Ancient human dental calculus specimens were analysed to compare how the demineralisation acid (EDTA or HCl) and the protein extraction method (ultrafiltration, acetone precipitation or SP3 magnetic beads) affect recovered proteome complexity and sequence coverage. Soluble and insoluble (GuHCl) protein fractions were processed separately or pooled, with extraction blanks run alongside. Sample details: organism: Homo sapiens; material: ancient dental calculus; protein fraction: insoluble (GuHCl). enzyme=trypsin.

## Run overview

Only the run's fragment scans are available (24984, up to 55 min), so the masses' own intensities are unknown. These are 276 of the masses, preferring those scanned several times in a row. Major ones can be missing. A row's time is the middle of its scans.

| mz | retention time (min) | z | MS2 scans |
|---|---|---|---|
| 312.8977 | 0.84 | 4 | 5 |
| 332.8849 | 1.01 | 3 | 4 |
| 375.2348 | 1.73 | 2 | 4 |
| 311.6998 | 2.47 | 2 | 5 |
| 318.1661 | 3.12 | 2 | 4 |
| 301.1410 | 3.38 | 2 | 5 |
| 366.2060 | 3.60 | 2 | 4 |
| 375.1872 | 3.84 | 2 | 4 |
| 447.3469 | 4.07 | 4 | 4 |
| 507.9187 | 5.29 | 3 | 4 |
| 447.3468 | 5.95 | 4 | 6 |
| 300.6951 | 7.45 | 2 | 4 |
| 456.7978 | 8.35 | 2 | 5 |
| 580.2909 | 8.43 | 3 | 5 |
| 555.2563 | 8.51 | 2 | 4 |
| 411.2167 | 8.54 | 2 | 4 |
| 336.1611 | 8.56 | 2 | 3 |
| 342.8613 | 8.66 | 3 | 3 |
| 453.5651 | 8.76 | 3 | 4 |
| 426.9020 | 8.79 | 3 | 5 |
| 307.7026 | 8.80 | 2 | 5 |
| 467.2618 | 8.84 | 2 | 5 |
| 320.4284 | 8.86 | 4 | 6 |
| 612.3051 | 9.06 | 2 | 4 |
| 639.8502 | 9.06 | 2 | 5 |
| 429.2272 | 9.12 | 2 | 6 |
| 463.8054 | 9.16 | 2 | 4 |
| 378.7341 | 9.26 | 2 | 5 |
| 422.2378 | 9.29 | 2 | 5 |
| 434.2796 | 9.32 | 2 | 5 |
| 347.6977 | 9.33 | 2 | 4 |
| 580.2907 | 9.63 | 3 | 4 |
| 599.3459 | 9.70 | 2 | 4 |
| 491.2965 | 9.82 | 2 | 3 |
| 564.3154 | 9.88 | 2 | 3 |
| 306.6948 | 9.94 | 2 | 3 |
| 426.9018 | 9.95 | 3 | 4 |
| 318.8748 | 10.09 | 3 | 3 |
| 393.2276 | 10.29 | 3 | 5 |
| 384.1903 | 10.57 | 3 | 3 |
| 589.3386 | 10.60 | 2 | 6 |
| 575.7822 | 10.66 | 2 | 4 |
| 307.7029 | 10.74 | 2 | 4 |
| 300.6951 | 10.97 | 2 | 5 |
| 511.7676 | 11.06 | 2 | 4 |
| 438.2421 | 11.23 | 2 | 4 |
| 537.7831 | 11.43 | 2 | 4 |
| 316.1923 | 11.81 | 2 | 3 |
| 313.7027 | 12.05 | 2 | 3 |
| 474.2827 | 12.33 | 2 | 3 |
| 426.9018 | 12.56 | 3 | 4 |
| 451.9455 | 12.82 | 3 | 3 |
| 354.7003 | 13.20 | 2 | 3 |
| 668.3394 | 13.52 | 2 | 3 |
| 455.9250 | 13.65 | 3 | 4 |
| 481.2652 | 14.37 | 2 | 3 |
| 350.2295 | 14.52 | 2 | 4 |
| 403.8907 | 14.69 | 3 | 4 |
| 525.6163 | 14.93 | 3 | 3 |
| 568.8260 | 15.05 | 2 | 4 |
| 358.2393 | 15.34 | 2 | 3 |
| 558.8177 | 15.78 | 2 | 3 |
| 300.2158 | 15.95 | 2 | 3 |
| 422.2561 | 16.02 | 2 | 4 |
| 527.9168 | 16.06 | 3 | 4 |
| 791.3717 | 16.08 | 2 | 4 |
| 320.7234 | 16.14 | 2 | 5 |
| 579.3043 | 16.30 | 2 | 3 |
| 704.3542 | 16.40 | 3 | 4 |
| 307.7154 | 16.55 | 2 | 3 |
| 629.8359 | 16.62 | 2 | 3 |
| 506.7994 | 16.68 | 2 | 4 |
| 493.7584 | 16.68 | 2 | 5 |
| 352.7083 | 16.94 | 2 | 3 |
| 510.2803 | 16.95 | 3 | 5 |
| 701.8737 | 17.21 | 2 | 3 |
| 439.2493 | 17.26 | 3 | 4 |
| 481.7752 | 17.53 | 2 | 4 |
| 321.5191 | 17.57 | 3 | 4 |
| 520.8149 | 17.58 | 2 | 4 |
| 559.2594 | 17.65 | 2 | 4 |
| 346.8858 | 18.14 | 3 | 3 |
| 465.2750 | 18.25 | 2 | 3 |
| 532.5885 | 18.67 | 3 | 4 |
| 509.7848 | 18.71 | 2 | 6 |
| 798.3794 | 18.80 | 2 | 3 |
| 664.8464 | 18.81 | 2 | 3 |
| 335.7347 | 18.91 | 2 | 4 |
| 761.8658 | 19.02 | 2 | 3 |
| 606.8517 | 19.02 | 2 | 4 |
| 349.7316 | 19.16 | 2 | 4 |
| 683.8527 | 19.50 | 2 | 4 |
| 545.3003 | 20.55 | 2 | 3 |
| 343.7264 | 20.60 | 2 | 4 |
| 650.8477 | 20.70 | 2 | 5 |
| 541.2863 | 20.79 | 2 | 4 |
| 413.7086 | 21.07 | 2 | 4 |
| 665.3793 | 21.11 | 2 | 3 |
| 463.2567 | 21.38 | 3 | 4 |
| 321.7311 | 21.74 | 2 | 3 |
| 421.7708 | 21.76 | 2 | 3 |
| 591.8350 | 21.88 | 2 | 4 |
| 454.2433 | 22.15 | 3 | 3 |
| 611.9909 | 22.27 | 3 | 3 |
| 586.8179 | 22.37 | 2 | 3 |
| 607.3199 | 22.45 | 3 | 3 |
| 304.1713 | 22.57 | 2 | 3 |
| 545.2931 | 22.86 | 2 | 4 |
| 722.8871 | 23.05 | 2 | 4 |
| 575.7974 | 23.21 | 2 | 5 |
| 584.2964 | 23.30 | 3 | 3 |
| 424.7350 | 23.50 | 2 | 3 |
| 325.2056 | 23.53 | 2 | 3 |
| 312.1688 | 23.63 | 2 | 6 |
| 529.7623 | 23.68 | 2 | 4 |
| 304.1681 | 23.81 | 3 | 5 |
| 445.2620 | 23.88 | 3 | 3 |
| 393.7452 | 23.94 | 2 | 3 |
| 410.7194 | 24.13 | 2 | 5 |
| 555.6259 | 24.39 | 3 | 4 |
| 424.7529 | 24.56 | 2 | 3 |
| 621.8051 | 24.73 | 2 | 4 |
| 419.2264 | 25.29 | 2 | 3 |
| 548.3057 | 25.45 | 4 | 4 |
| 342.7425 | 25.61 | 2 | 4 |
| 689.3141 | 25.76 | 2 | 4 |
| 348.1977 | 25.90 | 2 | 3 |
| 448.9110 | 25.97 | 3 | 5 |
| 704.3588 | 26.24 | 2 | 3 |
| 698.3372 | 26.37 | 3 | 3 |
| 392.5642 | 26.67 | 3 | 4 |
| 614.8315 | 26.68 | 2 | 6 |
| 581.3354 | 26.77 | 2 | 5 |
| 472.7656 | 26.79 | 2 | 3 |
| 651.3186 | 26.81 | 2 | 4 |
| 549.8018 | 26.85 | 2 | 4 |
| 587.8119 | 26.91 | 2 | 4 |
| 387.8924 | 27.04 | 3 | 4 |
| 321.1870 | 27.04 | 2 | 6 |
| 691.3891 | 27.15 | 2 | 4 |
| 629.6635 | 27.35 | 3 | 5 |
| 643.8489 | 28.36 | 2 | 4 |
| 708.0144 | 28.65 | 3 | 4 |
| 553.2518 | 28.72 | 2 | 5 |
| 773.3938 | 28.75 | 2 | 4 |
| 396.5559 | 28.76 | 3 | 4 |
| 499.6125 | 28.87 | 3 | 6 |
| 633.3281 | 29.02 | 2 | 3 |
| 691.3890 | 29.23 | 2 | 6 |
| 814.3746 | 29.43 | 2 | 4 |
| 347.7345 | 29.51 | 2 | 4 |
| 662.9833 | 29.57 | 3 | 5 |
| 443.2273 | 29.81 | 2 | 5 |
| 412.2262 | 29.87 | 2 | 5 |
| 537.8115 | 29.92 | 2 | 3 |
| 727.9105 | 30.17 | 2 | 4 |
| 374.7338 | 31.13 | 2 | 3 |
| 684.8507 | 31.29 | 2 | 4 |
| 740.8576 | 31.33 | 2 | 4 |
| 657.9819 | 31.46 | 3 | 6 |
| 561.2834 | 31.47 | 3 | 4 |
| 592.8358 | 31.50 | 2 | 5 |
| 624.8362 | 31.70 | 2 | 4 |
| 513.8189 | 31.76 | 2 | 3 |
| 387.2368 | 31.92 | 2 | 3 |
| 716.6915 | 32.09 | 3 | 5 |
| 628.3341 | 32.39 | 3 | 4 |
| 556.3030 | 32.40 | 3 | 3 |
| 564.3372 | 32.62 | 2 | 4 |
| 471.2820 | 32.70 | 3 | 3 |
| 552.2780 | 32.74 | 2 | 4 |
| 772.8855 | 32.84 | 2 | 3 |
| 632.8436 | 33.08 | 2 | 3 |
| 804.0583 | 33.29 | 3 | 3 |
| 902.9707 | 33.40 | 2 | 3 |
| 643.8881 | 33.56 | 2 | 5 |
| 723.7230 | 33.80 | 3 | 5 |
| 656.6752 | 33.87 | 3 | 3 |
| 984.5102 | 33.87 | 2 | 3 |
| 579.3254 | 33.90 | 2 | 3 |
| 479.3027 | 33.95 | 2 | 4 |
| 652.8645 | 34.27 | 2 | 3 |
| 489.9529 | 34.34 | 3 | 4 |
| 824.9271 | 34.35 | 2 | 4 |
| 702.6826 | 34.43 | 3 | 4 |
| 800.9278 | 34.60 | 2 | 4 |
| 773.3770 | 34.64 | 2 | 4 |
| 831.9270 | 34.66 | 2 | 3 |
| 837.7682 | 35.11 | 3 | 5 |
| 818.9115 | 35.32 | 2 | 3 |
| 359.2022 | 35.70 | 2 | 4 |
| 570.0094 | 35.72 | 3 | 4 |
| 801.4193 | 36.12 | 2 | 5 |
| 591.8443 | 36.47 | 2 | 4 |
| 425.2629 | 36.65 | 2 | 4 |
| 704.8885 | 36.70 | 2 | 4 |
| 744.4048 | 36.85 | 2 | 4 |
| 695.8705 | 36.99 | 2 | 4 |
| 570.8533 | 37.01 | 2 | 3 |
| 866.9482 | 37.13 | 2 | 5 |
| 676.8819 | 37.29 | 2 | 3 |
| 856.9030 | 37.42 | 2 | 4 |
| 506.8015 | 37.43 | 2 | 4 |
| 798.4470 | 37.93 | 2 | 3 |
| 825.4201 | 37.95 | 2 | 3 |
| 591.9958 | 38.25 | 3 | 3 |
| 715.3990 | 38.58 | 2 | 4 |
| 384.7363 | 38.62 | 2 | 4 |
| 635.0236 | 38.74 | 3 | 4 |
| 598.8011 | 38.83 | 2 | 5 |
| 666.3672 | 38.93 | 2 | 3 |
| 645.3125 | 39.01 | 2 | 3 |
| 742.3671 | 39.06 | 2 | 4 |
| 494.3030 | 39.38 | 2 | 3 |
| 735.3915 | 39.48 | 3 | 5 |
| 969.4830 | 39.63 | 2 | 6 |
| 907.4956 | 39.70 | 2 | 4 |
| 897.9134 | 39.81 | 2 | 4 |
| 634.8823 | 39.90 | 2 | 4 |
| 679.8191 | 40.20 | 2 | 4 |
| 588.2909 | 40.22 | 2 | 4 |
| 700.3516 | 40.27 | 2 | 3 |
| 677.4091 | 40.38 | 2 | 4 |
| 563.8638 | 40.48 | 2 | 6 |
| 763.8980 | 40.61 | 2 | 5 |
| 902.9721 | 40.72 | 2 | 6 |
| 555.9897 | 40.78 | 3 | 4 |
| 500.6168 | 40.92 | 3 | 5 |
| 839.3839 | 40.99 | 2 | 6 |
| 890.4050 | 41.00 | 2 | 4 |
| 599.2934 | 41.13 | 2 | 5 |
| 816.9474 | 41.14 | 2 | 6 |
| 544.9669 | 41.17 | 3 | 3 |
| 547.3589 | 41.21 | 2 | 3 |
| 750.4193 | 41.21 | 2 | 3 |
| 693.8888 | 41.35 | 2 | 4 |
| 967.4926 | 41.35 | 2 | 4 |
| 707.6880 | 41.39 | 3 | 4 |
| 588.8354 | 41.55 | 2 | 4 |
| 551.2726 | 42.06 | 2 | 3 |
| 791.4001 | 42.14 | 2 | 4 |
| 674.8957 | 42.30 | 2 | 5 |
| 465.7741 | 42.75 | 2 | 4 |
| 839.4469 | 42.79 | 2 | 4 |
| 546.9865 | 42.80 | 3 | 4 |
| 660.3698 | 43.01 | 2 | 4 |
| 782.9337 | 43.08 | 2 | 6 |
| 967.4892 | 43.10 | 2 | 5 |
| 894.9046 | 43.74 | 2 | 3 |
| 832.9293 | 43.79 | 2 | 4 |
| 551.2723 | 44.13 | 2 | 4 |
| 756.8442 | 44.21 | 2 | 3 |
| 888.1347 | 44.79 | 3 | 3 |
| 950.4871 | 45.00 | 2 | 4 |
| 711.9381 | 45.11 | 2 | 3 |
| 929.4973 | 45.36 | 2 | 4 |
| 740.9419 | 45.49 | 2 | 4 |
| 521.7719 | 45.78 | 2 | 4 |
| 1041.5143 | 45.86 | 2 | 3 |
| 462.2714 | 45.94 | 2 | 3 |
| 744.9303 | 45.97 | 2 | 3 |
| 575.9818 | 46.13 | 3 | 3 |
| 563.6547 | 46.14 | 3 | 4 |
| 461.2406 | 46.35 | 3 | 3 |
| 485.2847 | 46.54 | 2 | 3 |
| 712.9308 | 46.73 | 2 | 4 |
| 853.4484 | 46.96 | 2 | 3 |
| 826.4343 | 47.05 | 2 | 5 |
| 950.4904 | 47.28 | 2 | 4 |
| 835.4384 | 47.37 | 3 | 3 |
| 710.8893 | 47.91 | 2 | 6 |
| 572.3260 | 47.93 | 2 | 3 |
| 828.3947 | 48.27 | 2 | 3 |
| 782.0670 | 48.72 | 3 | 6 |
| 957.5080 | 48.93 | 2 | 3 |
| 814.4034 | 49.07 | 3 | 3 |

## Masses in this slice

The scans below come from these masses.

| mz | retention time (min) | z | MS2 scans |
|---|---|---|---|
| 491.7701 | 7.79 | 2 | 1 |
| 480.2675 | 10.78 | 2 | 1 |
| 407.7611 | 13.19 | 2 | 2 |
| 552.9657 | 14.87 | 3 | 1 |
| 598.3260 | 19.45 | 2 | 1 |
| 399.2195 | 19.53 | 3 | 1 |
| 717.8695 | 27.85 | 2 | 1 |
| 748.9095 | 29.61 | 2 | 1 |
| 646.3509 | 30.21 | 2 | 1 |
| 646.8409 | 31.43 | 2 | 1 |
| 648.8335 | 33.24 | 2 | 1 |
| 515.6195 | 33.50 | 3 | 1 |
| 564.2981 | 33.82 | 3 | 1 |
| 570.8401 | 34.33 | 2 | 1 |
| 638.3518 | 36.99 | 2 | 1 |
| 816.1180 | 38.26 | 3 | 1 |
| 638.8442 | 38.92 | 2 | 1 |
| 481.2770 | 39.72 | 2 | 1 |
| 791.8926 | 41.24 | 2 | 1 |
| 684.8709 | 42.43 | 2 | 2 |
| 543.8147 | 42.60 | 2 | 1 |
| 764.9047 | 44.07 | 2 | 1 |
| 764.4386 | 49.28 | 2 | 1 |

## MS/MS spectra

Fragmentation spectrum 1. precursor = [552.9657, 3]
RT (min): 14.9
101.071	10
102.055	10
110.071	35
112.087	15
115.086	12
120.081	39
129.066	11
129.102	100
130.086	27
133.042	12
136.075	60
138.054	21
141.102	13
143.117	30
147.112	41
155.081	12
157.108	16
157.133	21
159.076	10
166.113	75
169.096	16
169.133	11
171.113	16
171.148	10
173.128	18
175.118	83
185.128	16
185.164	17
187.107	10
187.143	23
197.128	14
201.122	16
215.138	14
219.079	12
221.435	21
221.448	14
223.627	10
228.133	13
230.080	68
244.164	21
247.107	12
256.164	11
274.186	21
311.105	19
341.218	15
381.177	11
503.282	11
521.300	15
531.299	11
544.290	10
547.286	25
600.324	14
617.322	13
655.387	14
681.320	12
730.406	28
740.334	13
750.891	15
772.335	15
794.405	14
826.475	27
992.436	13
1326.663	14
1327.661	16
Suggested sequence: no peptide assigned

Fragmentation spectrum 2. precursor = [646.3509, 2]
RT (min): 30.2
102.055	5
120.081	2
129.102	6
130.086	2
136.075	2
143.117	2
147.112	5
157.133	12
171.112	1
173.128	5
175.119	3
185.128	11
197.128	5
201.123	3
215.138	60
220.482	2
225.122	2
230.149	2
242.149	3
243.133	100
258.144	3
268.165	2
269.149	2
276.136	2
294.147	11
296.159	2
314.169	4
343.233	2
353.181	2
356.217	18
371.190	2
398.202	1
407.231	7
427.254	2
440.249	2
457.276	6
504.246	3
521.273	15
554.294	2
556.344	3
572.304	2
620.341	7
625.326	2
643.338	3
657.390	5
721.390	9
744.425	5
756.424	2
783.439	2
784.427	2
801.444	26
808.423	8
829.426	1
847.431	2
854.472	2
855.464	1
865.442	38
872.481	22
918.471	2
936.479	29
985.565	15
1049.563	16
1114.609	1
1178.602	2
Suggested sequence: LELAGSTVNLM(ox)K - high
Assignments: 243.133 (b2), 215.138 (a2), 865.442 (y8), 936.479 (y9), 801.444 (y8-CH4SO), 872.481 (y9-CH4SO), 356.217 (b3), 1049.563 (y10), 985.565 (y10-CH4SO), 521.273 (y4), 157.133 (int. LA-CO), 185.128 (int. LA), 294.147 (y2), 721.390 (y6), 808.423 (y7), 620.341 (y5), 407.231 (y3), 457.276 (y4-CH4SO), 129.102 (y1-H2O), 744.425 (y7-CH4SO), 173.128 (int. TV-CO), 147.112 (y1), 657.390 (y6-CH4SO), 102.055 (imm E), 314.169 (int. ELA), 556.344 (y5-CH4SO), 242.149 (int. LAG), 201.123 (int. TV), 504.246 (y4-NH3), 296.159 (int. ELA-H2O), 847.431 (y8-H2O), 427.254 (b4), 230.149 (y2-CH4SO), 343.233 (y3-CH4SO), 918.471 (y9-H2O), 1178.602 (y11), 130.086 (y1-NH3), 225.122 (b2-H2O), 371.190 (int. ELAG), 276.136 (y2-H2O), 1114.609 (y11-CH4SO)

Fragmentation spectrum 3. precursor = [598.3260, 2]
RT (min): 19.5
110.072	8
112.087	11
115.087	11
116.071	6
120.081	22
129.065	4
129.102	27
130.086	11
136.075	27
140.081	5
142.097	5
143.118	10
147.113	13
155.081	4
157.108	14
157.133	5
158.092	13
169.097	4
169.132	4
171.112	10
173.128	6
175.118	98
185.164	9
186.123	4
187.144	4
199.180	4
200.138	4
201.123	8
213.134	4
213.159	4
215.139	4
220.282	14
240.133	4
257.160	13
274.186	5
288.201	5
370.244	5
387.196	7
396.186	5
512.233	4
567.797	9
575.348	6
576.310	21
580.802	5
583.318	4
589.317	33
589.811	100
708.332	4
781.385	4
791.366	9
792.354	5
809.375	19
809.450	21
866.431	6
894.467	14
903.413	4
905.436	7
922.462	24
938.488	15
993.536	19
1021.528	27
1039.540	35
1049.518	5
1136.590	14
Suggested sequence: RTESFSTLVR - high
Assignments: 589.811 (precursor-NH3++), 175.118 (y1), 1039.540 (y9), 589.317 (precursor-H2O++), 1021.528 (b9), 922.462 (b8), 120.081 (imm F), 809.450 (y7), 993.536 (a9), 809.375 (b7), 938.488 (y8), 157.108 (y1-H2O), 894.467 (a8), 257.160 (y2-NH3), 158.092 (y1-NH3), 112.087 (imm R-NH3), 185.164 (int. LV-CO), 791.366 (b7-H2O), 905.436 (b8-NH3), 387.196 (b3), 575.348 (y5), 274.186 (y2), 792.354 (b7-NH3), 396.186 (b7-H2O++), 370.244 (y3-NH3), 781.385 (a7), 213.159 (int. LV), 215.139 (int. TL), 708.332 (b6), 187.144 (int. TL-CO)

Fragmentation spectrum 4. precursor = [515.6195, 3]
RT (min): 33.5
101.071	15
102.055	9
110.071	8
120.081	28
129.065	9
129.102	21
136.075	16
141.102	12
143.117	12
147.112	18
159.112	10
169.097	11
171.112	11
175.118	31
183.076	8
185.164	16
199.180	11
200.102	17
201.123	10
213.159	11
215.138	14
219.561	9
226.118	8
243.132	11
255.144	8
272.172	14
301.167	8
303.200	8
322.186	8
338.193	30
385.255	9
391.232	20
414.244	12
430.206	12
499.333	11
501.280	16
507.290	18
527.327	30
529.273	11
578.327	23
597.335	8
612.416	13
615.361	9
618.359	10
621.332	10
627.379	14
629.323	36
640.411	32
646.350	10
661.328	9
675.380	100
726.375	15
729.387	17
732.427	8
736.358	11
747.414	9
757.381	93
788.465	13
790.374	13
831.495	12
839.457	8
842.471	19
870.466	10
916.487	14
Suggested sequence: TREEIQIPAGFGVK - high
Assignments: 675.380 (y7), 757.381 (b6), 629.323 (b5), 338.193 (y7++), 120.081 (imm F), 578.327 (y6), 129.102 (y1-H2O), 842.471 (a7), 507.290 (y5), 147.112 (y1), 729.387 (a6), 101.071 (imm Q), 788.465 (y8), 430.206 (int. PAGFG), 529.273 (int. PAGFGV), 870.466 (b7), 102.055 (imm E), 303.200 (y3), 226.118 (int. PAG)

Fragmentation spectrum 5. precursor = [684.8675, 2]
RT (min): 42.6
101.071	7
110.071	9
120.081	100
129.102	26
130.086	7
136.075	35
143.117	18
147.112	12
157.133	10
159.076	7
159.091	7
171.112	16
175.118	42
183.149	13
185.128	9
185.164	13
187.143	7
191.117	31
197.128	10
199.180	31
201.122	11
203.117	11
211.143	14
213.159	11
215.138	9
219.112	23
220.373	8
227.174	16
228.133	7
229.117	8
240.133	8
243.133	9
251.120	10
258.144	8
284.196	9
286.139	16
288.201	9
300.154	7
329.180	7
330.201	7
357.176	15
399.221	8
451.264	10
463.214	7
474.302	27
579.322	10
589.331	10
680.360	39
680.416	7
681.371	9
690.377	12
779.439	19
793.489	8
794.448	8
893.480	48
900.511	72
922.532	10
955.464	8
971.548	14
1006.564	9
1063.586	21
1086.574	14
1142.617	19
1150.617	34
Suggested sequence: FASGLNVTQYLR - high
Assignments: 120.081 (imm F), 893.480 (y7), 175.118 (y1), 136.075 (imm Y), 1150.617 (y10), 191.117 (a2), 219.112 (b2), 1063.586 (y9), 779.439 (y6), 143.117 (int. GL-CO), 171.112 (int. GL), 201.122 (int. VT), 451.264 (y3), 579.322 (y4), 1006.564 (y8), 288.201 (y2), 258.144 (int. SGL), 240.133 (int. SGL-H2O), 101.071 (imm Q), 329.180 (int. VTQ), 159.076 (int. AS), 228.133 (int. LN)

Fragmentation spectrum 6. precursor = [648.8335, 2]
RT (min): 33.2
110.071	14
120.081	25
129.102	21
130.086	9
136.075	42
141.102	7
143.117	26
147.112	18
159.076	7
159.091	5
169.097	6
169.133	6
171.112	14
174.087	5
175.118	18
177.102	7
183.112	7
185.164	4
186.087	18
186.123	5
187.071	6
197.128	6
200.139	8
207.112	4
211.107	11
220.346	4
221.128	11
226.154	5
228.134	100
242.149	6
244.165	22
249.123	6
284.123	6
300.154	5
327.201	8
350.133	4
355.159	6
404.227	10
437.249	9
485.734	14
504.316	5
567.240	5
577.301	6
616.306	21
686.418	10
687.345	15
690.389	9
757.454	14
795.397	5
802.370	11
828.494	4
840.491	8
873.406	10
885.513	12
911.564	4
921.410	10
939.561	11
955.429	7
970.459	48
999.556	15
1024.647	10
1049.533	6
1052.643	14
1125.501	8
Suggested sequence: INVPADAPN(deam)WAK - high
Assignments: 228.134 (b2), 970.459 (y9), 129.102 (y1-H2O), 616.306 (y5), 147.112 (y1), 687.345 (y6), 485.734 (y9++), 211.107 (b2-NH3), 802.370 (y7), 873.406 (y8), 404.227 (y3), 130.086 (y1-NH3), 200.139 (a2), 327.201 (b3), 355.159 (int. PADA), 284.123 (int. PAD), 567.240 (int. PADAPN(deam)), 159.091 (imm W)

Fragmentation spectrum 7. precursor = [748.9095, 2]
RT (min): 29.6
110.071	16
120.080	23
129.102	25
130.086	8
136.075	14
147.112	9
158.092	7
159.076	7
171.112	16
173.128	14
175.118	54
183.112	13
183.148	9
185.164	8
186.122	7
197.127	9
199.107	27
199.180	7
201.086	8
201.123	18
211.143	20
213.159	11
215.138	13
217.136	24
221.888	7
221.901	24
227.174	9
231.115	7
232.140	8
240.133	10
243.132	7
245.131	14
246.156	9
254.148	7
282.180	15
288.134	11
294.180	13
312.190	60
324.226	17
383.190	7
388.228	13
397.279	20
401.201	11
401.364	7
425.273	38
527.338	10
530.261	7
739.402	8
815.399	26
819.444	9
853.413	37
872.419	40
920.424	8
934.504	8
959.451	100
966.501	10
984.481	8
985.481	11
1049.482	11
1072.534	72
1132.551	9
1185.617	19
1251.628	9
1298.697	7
Suggested sequence: TPLIISGPASGDVNR - high
Assignments: 959.451 (y10), 1072.534 (y11), 312.190 (b3), 175.118 (y1), 872.419 (y9), 425.273 (b4), 199.107 (b2), 815.399 (y8), 397.279 (a4), 211.143 (int. PL), 1185.617 (y12), 201.123 (int. IS), 324.226 (int. PLI), 171.112 (a2), 173.128 (int. IS-CO), 388.228 (y3), 294.180 (b3-H2O), 183.112 (int. IS-H2O), 227.174 (int. LI), 183.148 (int. PL-CO), 1298.697 (y13), 159.076 (int. AS), 158.092 (y1-NH3), 199.180 (int. LI-CO)

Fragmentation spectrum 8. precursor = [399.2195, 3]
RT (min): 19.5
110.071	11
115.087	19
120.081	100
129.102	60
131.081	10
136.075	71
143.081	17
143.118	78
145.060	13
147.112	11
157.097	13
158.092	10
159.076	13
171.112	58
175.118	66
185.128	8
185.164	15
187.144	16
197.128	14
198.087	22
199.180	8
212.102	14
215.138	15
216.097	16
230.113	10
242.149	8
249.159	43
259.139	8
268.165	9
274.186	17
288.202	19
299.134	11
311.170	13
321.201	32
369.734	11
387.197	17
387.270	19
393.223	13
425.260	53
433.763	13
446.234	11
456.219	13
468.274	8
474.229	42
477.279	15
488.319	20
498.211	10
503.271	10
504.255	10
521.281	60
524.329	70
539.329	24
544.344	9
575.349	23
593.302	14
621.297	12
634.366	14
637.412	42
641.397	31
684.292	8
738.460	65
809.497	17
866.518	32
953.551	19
The same neutral mass as scan 3, in a different charge state and at about the same time. Recurring here: scan 3's b3, y1, y2 and y5.
Suggested sequence: RTESFSTLVR - high
Assignments: 120.081 (imm F), 175.118 (y1), 474.229 (b4), 575.349 (y5), 488.319 (y4), 387.270 (y3), 274.186 (y2), 387.197 (b3), 593.302 (a5), 456.219 (b4-H2O), 621.297 (b5), 446.234 (a4), 158.092 (y1-NH3)

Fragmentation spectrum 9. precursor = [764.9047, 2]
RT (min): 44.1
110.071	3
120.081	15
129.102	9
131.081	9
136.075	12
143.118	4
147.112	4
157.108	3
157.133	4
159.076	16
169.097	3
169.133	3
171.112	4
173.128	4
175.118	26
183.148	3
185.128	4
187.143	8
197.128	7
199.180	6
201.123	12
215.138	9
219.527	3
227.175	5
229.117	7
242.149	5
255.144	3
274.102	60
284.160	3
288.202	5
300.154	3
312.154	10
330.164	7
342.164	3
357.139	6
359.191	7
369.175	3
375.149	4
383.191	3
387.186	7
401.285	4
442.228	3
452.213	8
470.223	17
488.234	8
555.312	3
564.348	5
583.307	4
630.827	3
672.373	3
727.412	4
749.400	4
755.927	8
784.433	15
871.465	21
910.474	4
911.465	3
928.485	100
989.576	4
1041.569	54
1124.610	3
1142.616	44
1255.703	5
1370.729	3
Suggested sequence: no confident match

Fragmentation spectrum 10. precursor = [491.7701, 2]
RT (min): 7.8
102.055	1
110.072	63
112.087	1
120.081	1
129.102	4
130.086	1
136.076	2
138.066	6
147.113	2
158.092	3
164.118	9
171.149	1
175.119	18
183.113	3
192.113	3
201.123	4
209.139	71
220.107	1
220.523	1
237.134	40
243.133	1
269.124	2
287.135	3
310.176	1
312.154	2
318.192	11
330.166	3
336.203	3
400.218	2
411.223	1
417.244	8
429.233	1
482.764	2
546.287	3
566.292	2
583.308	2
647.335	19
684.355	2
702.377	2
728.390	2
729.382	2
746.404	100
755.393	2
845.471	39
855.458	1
Suggested sequence: no peptide assigned

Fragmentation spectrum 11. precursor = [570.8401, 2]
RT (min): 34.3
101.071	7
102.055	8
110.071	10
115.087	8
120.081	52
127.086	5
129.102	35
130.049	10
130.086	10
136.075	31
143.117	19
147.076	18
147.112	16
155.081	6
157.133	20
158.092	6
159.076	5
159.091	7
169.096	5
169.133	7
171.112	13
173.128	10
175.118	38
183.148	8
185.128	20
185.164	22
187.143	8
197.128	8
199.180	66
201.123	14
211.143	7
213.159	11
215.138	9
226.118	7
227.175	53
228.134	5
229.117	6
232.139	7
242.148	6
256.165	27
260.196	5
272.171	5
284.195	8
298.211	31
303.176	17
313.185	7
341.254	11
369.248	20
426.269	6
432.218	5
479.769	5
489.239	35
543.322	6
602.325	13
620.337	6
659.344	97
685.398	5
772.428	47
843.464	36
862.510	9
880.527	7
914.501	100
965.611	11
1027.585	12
Suggested sequence: ILAALGIGEAGR - high
Assignments: 914.501 (y10), 659.344 (y7), 199.180 (a2), 227.175 (b2), 772.428 (y8), 175.118 (y1), 843.464 (y9), 489.239 (y5), 298.211 (b3), 256.165 (int. LAA), 185.128 (int. LA), 157.133 (int. LA-CO), 369.248 (b4), 143.117 (int. LG-CO), 303.176 (y3), 171.112 (int. LG), 602.325 (y6), 1027.585 (y11), 341.254 (a4), 284.195 (int. LGI), 102.055 (imm E), 313.185 (int. AALG), 232.139 (y2), 158.092 (y1-NH3), 242.148 (int. ALG), 432.218 (y4), 228.134 (int. GIG)

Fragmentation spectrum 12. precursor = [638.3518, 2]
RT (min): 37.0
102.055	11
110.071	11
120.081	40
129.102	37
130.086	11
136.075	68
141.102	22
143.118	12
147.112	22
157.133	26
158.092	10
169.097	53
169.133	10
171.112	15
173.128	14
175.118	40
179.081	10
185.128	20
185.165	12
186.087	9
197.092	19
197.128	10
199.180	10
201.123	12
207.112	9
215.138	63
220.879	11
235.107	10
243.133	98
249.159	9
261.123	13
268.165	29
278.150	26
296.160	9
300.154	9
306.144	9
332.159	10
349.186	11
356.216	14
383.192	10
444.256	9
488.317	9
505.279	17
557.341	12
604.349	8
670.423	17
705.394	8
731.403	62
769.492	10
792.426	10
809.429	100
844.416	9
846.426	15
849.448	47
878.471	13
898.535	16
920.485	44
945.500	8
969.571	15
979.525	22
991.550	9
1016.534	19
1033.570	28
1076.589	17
Compared with scan 2, this peptide measures about 16.00 Da lighter. Recurring here: scan 2's b2, b3 and y1. Shifted by that mass: that scan's y2 to 278.150, y4 to 505.279, y5 to 604.349, y6 to 705.394, y7 to 792.426.
Suggested sequence: LELAGSTVNLMK - high
Assignments: 243.133 (b2), 215.138 (a2), 849.448 (y8), 920.485 (y9), 129.102 (y1-H2O), 1033.570 (y10), 278.150 (y2), 147.112 (y1), 1016.534 (y10-NH3), 505.279 (y4), 356.216 (b3), 261.123 (y2-NH3), 130.086 (y1-NH3), 102.055 (imm E), 792.426 (y7), 604.349 (y5), 705.394 (y6)

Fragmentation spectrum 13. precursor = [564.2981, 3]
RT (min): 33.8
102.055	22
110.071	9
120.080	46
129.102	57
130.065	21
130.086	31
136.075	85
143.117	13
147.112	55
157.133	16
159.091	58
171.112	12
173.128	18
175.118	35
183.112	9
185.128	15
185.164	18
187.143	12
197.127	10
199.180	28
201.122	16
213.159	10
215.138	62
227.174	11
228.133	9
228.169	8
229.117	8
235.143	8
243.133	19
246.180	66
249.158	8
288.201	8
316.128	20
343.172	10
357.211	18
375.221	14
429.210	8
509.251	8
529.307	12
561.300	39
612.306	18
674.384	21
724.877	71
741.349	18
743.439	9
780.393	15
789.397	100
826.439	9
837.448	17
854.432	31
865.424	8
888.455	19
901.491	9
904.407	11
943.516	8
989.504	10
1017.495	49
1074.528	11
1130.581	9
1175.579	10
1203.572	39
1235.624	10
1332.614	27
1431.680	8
Suggested sequence: IEGRPTAEYLWEVK - high
Assignments: 789.397 (y13++), 136.075 (imm Y), 724.877 (y12++), 246.180 (y2), 215.138 (a2), 159.091 (imm W), 129.102 (y1-H2O), 147.112 (y1), 1017.495 (b9), 561.300 (y4), 130.086 (y1-NH3), 854.432 (b8), 102.055 (imm E), 674.384 (y5), 316.128 (int. WE), 243.133 (b2), 357.211 (y3-H2O), 837.448 (y6), 201.122 (int. EV-CO), 780.393 (y13-H2O++), 375.221 (y3), 989.504 (a9), 343.172 (int. EGR), 1235.624 (y10), 826.439 (a8), 1130.581 (b10), 229.117 (int. EV), 228.169 (y2-H2O), 509.251 (b9++), 429.210 (int. LWE)

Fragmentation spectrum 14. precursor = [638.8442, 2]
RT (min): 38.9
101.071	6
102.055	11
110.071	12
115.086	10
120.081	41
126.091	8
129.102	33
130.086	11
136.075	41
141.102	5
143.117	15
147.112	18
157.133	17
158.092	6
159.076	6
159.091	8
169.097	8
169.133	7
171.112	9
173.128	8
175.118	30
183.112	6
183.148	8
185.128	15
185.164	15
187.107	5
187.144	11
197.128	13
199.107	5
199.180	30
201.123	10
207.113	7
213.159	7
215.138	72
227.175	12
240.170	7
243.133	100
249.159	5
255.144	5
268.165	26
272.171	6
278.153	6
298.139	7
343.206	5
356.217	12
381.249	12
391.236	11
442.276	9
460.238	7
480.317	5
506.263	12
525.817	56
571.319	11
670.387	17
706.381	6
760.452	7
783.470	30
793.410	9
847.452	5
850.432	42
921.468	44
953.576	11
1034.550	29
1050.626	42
Relative to scan 12, this peptide measures about 0.98 Da heavier. The peaks in common include scan 12's b2, b3, y1 and y2. Shifted by that mass: scan 12's y4 to 506.263, y6 to 706.381, y7 to 793.410, y8 to 850.432, y9 to 921.468.
Suggested sequence: LELAGSTVN(deam)LMK - high
Assignments: 243.133 (b2), 215.138 (a2), 921.468 (y9), 850.432 (y8), 129.102 (y1-H2O), 1034.550 (y10), 147.112 (y1), 356.217 (b3), 506.263 (y4), 391.236 (y3), 130.086 (y1-NH3), 102.055 (imm E), 793.410 (y7), 278.153 (y2), 706.381 (y6)

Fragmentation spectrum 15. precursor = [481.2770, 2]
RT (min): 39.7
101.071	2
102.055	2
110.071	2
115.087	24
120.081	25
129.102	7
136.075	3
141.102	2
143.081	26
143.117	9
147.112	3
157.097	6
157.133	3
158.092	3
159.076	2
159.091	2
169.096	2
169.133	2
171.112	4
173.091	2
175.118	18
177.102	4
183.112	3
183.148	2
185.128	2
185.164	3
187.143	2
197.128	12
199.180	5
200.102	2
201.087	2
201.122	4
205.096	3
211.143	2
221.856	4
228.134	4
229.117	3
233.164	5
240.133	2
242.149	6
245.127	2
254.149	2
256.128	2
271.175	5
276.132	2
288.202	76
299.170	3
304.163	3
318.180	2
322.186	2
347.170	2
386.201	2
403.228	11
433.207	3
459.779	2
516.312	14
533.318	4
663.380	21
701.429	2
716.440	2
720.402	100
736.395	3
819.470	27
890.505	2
Suggested sequence: AAVGFLDLR - high
Assignments: 720.402 (y6), 288.202 (y2), 819.470 (y7), 143.081 (b2), 120.081 (imm F), 115.087 (a2), 663.380 (y5), 175.118 (y1), 516.312 (y4), 403.228 (y3), 143.117 (int. AV-CO), 129.102 (int. VG-CO), 157.097 (int. VG), 242.149 (b3), 271.175 (y2-NH3), 171.112 (int. AV), 177.102 (int. GF-CO), 228.134 (int. AVG), 201.122 (int. LD-CO), 299.170 (b4), 158.092 (y1-NH3), 304.163 (int. VGF), 229.117 (int. LD), 205.096 (int. GF), 433.207 (int. GFLD), 386.201 (y3-NH3), 890.505 (y8), 318.180 (int. GFL)

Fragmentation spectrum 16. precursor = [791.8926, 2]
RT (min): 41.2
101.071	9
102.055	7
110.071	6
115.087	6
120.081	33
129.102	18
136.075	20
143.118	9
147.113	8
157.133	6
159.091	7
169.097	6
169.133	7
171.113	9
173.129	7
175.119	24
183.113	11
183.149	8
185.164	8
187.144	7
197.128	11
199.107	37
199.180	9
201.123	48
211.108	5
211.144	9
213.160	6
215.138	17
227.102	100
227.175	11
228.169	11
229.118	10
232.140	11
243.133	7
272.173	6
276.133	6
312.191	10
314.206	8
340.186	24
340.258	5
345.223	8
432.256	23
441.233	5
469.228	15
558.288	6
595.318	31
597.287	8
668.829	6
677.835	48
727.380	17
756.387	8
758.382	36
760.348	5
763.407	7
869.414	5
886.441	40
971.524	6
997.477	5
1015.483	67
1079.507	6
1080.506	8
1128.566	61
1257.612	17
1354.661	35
Suggested sequence: EVPEIEQYYSLGR - high
Assignments: 227.102 (int. PE), 1015.483 (y8), 1128.566 (y9), 677.835 (y11++), 201.123 (a2), 886.441 (y7), 199.107 (int. PE-CO), 758.382 (y6), 1354.661 (y11), 595.318 (y5), 175.119 (y1), 340.186 (int. PEI), 432.256 (y4), 136.075 (imm Y), 215.138 (int. EI-CO), 1257.612 (y10), 469.228 (int. PEIE), 232.140 (y2), 197.128 (int. VP), 229.118 (b2), 143.118 (int. LG-CO), 101.071 (imm Q), 171.113 (int. LG), 345.223 (y3), 597.287 (int. PEIEQ), 243.133 (int. EI), 102.055 (a1), 169.133 (int. VP-CO), 668.829 (y11-H2O++), 211.108 (b2-H2O), 997.477 (y8-H2O), 869.414 (y7-NH3), 760.348 (int. PEIEQY)

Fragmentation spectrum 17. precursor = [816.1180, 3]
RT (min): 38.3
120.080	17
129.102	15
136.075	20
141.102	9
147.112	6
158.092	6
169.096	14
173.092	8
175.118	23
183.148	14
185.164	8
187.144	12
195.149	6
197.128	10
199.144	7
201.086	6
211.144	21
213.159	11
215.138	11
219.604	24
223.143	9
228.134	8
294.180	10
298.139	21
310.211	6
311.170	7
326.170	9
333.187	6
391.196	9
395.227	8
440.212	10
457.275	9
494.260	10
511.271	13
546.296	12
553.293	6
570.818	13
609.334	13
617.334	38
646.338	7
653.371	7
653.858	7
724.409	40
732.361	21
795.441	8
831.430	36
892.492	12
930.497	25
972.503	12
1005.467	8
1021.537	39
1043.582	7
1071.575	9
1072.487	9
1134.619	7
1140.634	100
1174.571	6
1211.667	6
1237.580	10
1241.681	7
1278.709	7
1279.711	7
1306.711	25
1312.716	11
Suggested sequence: no reliable match

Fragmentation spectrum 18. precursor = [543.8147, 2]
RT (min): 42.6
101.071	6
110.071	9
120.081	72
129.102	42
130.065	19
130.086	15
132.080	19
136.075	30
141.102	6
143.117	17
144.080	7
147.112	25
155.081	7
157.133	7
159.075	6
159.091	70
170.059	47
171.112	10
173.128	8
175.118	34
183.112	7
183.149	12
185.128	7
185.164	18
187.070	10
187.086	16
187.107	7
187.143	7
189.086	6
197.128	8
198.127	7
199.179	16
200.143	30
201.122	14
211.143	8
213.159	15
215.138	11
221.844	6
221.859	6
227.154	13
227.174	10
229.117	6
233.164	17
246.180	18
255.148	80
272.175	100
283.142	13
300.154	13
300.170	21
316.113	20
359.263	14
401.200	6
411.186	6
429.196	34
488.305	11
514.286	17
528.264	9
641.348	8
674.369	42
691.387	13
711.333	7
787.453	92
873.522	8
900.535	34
Suggested sequence: WLLGEEIVK - high
Assignments: 272.175 (a2), 787.453 (y7), 159.091 (imm W), 674.369 (y6), 129.102 (y1-H2O), 429.196 (int. LGEE), 900.535 (y8), 147.112 (y1), 300.170 (b2), 316.113 (int. GEE), 246.180 (y2), 130.086 (y1-NH3), 359.263 (y3), 300.154 (int. LGE), 488.305 (y4)

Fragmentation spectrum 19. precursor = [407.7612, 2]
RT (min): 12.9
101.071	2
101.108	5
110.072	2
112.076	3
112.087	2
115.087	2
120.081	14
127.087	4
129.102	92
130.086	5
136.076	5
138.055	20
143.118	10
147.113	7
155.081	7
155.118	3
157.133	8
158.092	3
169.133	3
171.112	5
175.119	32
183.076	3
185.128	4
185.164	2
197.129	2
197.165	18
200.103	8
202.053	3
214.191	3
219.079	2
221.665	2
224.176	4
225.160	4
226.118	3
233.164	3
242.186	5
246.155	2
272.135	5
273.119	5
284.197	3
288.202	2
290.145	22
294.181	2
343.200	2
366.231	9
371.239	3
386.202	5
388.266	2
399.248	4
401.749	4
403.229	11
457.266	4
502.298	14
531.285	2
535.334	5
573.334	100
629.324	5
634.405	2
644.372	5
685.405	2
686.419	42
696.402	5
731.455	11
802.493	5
Suggested sequence: KIAVLDR - high
Assignments: 573.334 (y5), 686.419 (y6), 175.119 (y1), 290.145 (y2), 502.298 (y4), 403.229 (y3), 143.118 (int. AV-CO), 157.133 (int. IA-CO), 272.135 (y2-H2O), 273.119 (y2-NH3), 171.112 (int. AV), 386.202 (y3-NH3), 242.186 (b2), 101.108 (a1), 185.128 (int. IA), 224.176 (b2-H2O), 225.160 (b2-NH3), 399.248 (precursor-NH3++), 214.191 (a2), 158.092 (y1-NH3), 284.197 (int. IAV), 112.087 (imm R-NH3)

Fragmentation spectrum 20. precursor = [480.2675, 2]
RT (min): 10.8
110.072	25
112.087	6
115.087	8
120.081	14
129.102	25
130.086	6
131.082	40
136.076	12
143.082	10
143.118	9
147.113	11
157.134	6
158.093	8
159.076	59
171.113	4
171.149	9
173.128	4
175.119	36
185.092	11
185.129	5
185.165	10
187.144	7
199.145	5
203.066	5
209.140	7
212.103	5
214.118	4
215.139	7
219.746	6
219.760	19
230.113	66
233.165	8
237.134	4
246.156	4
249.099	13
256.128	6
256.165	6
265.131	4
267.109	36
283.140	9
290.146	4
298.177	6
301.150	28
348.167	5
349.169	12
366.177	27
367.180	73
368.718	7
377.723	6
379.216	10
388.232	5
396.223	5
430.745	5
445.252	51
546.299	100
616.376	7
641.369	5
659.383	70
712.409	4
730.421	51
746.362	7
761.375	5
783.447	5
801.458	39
Suggested sequence: no peptide assigned

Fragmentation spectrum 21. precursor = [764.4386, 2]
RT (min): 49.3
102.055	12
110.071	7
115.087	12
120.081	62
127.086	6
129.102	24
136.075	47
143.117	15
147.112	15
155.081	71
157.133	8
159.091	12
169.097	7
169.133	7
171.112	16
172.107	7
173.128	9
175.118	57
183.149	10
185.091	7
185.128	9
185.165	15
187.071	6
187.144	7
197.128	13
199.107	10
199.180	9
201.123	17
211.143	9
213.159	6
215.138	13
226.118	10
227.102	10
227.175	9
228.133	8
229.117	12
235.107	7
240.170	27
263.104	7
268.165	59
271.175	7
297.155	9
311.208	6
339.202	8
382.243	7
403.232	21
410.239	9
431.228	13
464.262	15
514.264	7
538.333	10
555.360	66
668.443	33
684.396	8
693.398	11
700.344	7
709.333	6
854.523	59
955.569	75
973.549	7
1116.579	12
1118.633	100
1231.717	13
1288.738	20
Suggested sequence: AAPGIYTWLPLGLR - high
Assignments: 1118.633 (y9), 955.569 (y8), 155.081 (int. PG), 555.360 (y5), 854.523 (y7), 268.165 (int. PGI), 175.118 (y1), 136.075 (imm Y), 668.443 (y6), 1288.738 (y11), 171.112 (int. GI), 143.117 (int. GI-CO), 431.228 (int. PGIY), 1231.717 (y10), 159.091 (imm W), 115.087 (a2), 693.398 (y12++), 538.333 (y5-NH3), 226.118 (int. APG), 183.149 (int. LP-CO), 410.239 (b5), 297.155 (b4), 211.143 (int. LP), 339.202 (int. APGI), 684.396 (y12-H2O++), 271.175 (y2-NH3), 382.243 (a5), 169.097 (int. AP), 127.086 (int. PG-CO)

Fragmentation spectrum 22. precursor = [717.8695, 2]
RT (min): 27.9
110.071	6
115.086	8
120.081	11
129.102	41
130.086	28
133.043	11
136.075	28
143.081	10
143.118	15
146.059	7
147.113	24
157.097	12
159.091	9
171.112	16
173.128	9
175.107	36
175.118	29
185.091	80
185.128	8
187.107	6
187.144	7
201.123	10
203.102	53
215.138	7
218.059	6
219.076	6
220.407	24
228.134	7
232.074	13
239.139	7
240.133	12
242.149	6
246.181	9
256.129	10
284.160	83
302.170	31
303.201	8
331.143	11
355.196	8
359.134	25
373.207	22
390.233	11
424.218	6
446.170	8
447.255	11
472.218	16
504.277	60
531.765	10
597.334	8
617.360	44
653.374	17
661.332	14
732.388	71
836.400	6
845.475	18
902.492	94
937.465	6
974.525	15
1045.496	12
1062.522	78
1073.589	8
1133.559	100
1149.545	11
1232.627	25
Suggested sequence: TTVAC(cam)GIDIGGSGVK - high
Assignments: 1133.559 (y12), 902.492 (y10), 284.160 (b3-H2O), 185.091 (b2-H2O), 1062.522 (y11), 732.388 (y8), 504.277 (y6), 203.102 (b2), 617.360 (y7), 129.102 (y1-H2O), 175.107 (a2), 302.170 (b3), 130.086 (y1-NH3), 1232.627 (y13), 147.113 (y1), 373.207 (b4), 845.475 (y9), 171.112 (int. VA), 143.118 (int. VA-CO), 232.074 (int. AC(cam)), 157.097 (int. GV), 1045.496 (b11), 331.143 (int. VAC(cam)), 447.255 (y5), 390.233 (y4), 133.043 (imm C(cam)), 201.123 (int. TV), 531.765 (y11++), 246.181 (y2), 173.128 (int. TV-CO), 355.196 (b4-H2O), 446.170 (int. C(cam)GID), 303.201 (y3), 228.134 (int. IGG), 218.059 (int. C(cam)G)

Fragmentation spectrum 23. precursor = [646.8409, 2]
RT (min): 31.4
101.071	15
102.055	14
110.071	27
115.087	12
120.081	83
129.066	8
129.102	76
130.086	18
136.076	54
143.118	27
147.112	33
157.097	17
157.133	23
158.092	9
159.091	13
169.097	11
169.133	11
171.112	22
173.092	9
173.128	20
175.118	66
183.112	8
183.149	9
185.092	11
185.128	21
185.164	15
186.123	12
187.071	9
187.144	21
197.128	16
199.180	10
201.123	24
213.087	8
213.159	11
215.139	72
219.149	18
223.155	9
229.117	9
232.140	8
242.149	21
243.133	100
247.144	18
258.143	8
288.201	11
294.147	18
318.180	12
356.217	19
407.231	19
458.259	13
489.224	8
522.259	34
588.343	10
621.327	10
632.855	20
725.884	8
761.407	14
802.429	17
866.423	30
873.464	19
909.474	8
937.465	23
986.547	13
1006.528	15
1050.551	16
Relative to scan 2, this peptide measures about 0.98 Da heavier. Recurring here: scan 2's b2, b3, y1, y2 and y3. Shifted by that mass: scan 2's y4 to 522.259, y5 to 621.327, y8 to 866.423, y9 to 937.465, y10 to 1050.551.
Suggested sequence: LELAGSTVN(deam)LM(ox)K - high
Assignments: 243.133 (b2), 129.102 (y1-H2O), 215.139 (a2), 522.259 (y4), 147.112 (y1), 866.423 (y8), 937.465 (y9), 242.149 (int. LAG), 873.464 (y9-CH4SO), 356.217 (b3), 407.231 (y3), 130.086 (y1-NH3), 294.147 (y2), 802.429 (y8-CH4SO), 1050.551 (y10), 102.055 (imm E), 458.259 (y4-CH4SO), 986.547 (y10-CH4SO), 621.327 (y5)

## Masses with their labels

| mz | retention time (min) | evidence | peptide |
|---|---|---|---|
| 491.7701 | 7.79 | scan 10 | unlabelled |
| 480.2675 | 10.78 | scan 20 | unlabelled |
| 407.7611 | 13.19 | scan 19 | KIAVLDR |
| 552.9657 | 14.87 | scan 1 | unlabelled |
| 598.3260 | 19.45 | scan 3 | RTESFSTLVR |
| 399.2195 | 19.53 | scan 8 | RTESFSTLVR |
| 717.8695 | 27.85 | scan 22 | TTVAC(cam)GIDIGGSGVK |
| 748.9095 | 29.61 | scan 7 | TPLIISGPASGDVNR |
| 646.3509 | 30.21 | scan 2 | LELAGSTVNLM(ox)K |
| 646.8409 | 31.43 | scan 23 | LELAGSTVN(deam)LM(ox)K |
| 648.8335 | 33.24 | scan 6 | INVPADAPN(deam)WAK |
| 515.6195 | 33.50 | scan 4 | TREEIQIPAGFGVK |
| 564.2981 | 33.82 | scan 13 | IEGRPTAEYLWEVK |
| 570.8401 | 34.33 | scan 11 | ILAALGIGEAGR |
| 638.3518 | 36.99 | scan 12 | LELAGSTVNLMK |
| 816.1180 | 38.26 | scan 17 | unlabelled |
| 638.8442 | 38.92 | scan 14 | LELAGSTVN(deam)LMK |
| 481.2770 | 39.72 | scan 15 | AAVGFLDLR |
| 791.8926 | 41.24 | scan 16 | EVPEIEQYYSLGR |
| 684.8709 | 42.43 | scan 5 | FASGLNVTQYLR |
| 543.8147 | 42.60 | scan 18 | WLLGEEIVK |
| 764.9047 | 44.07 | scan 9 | unlabelled |
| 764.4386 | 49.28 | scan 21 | AAPGIYTWLPLGLR |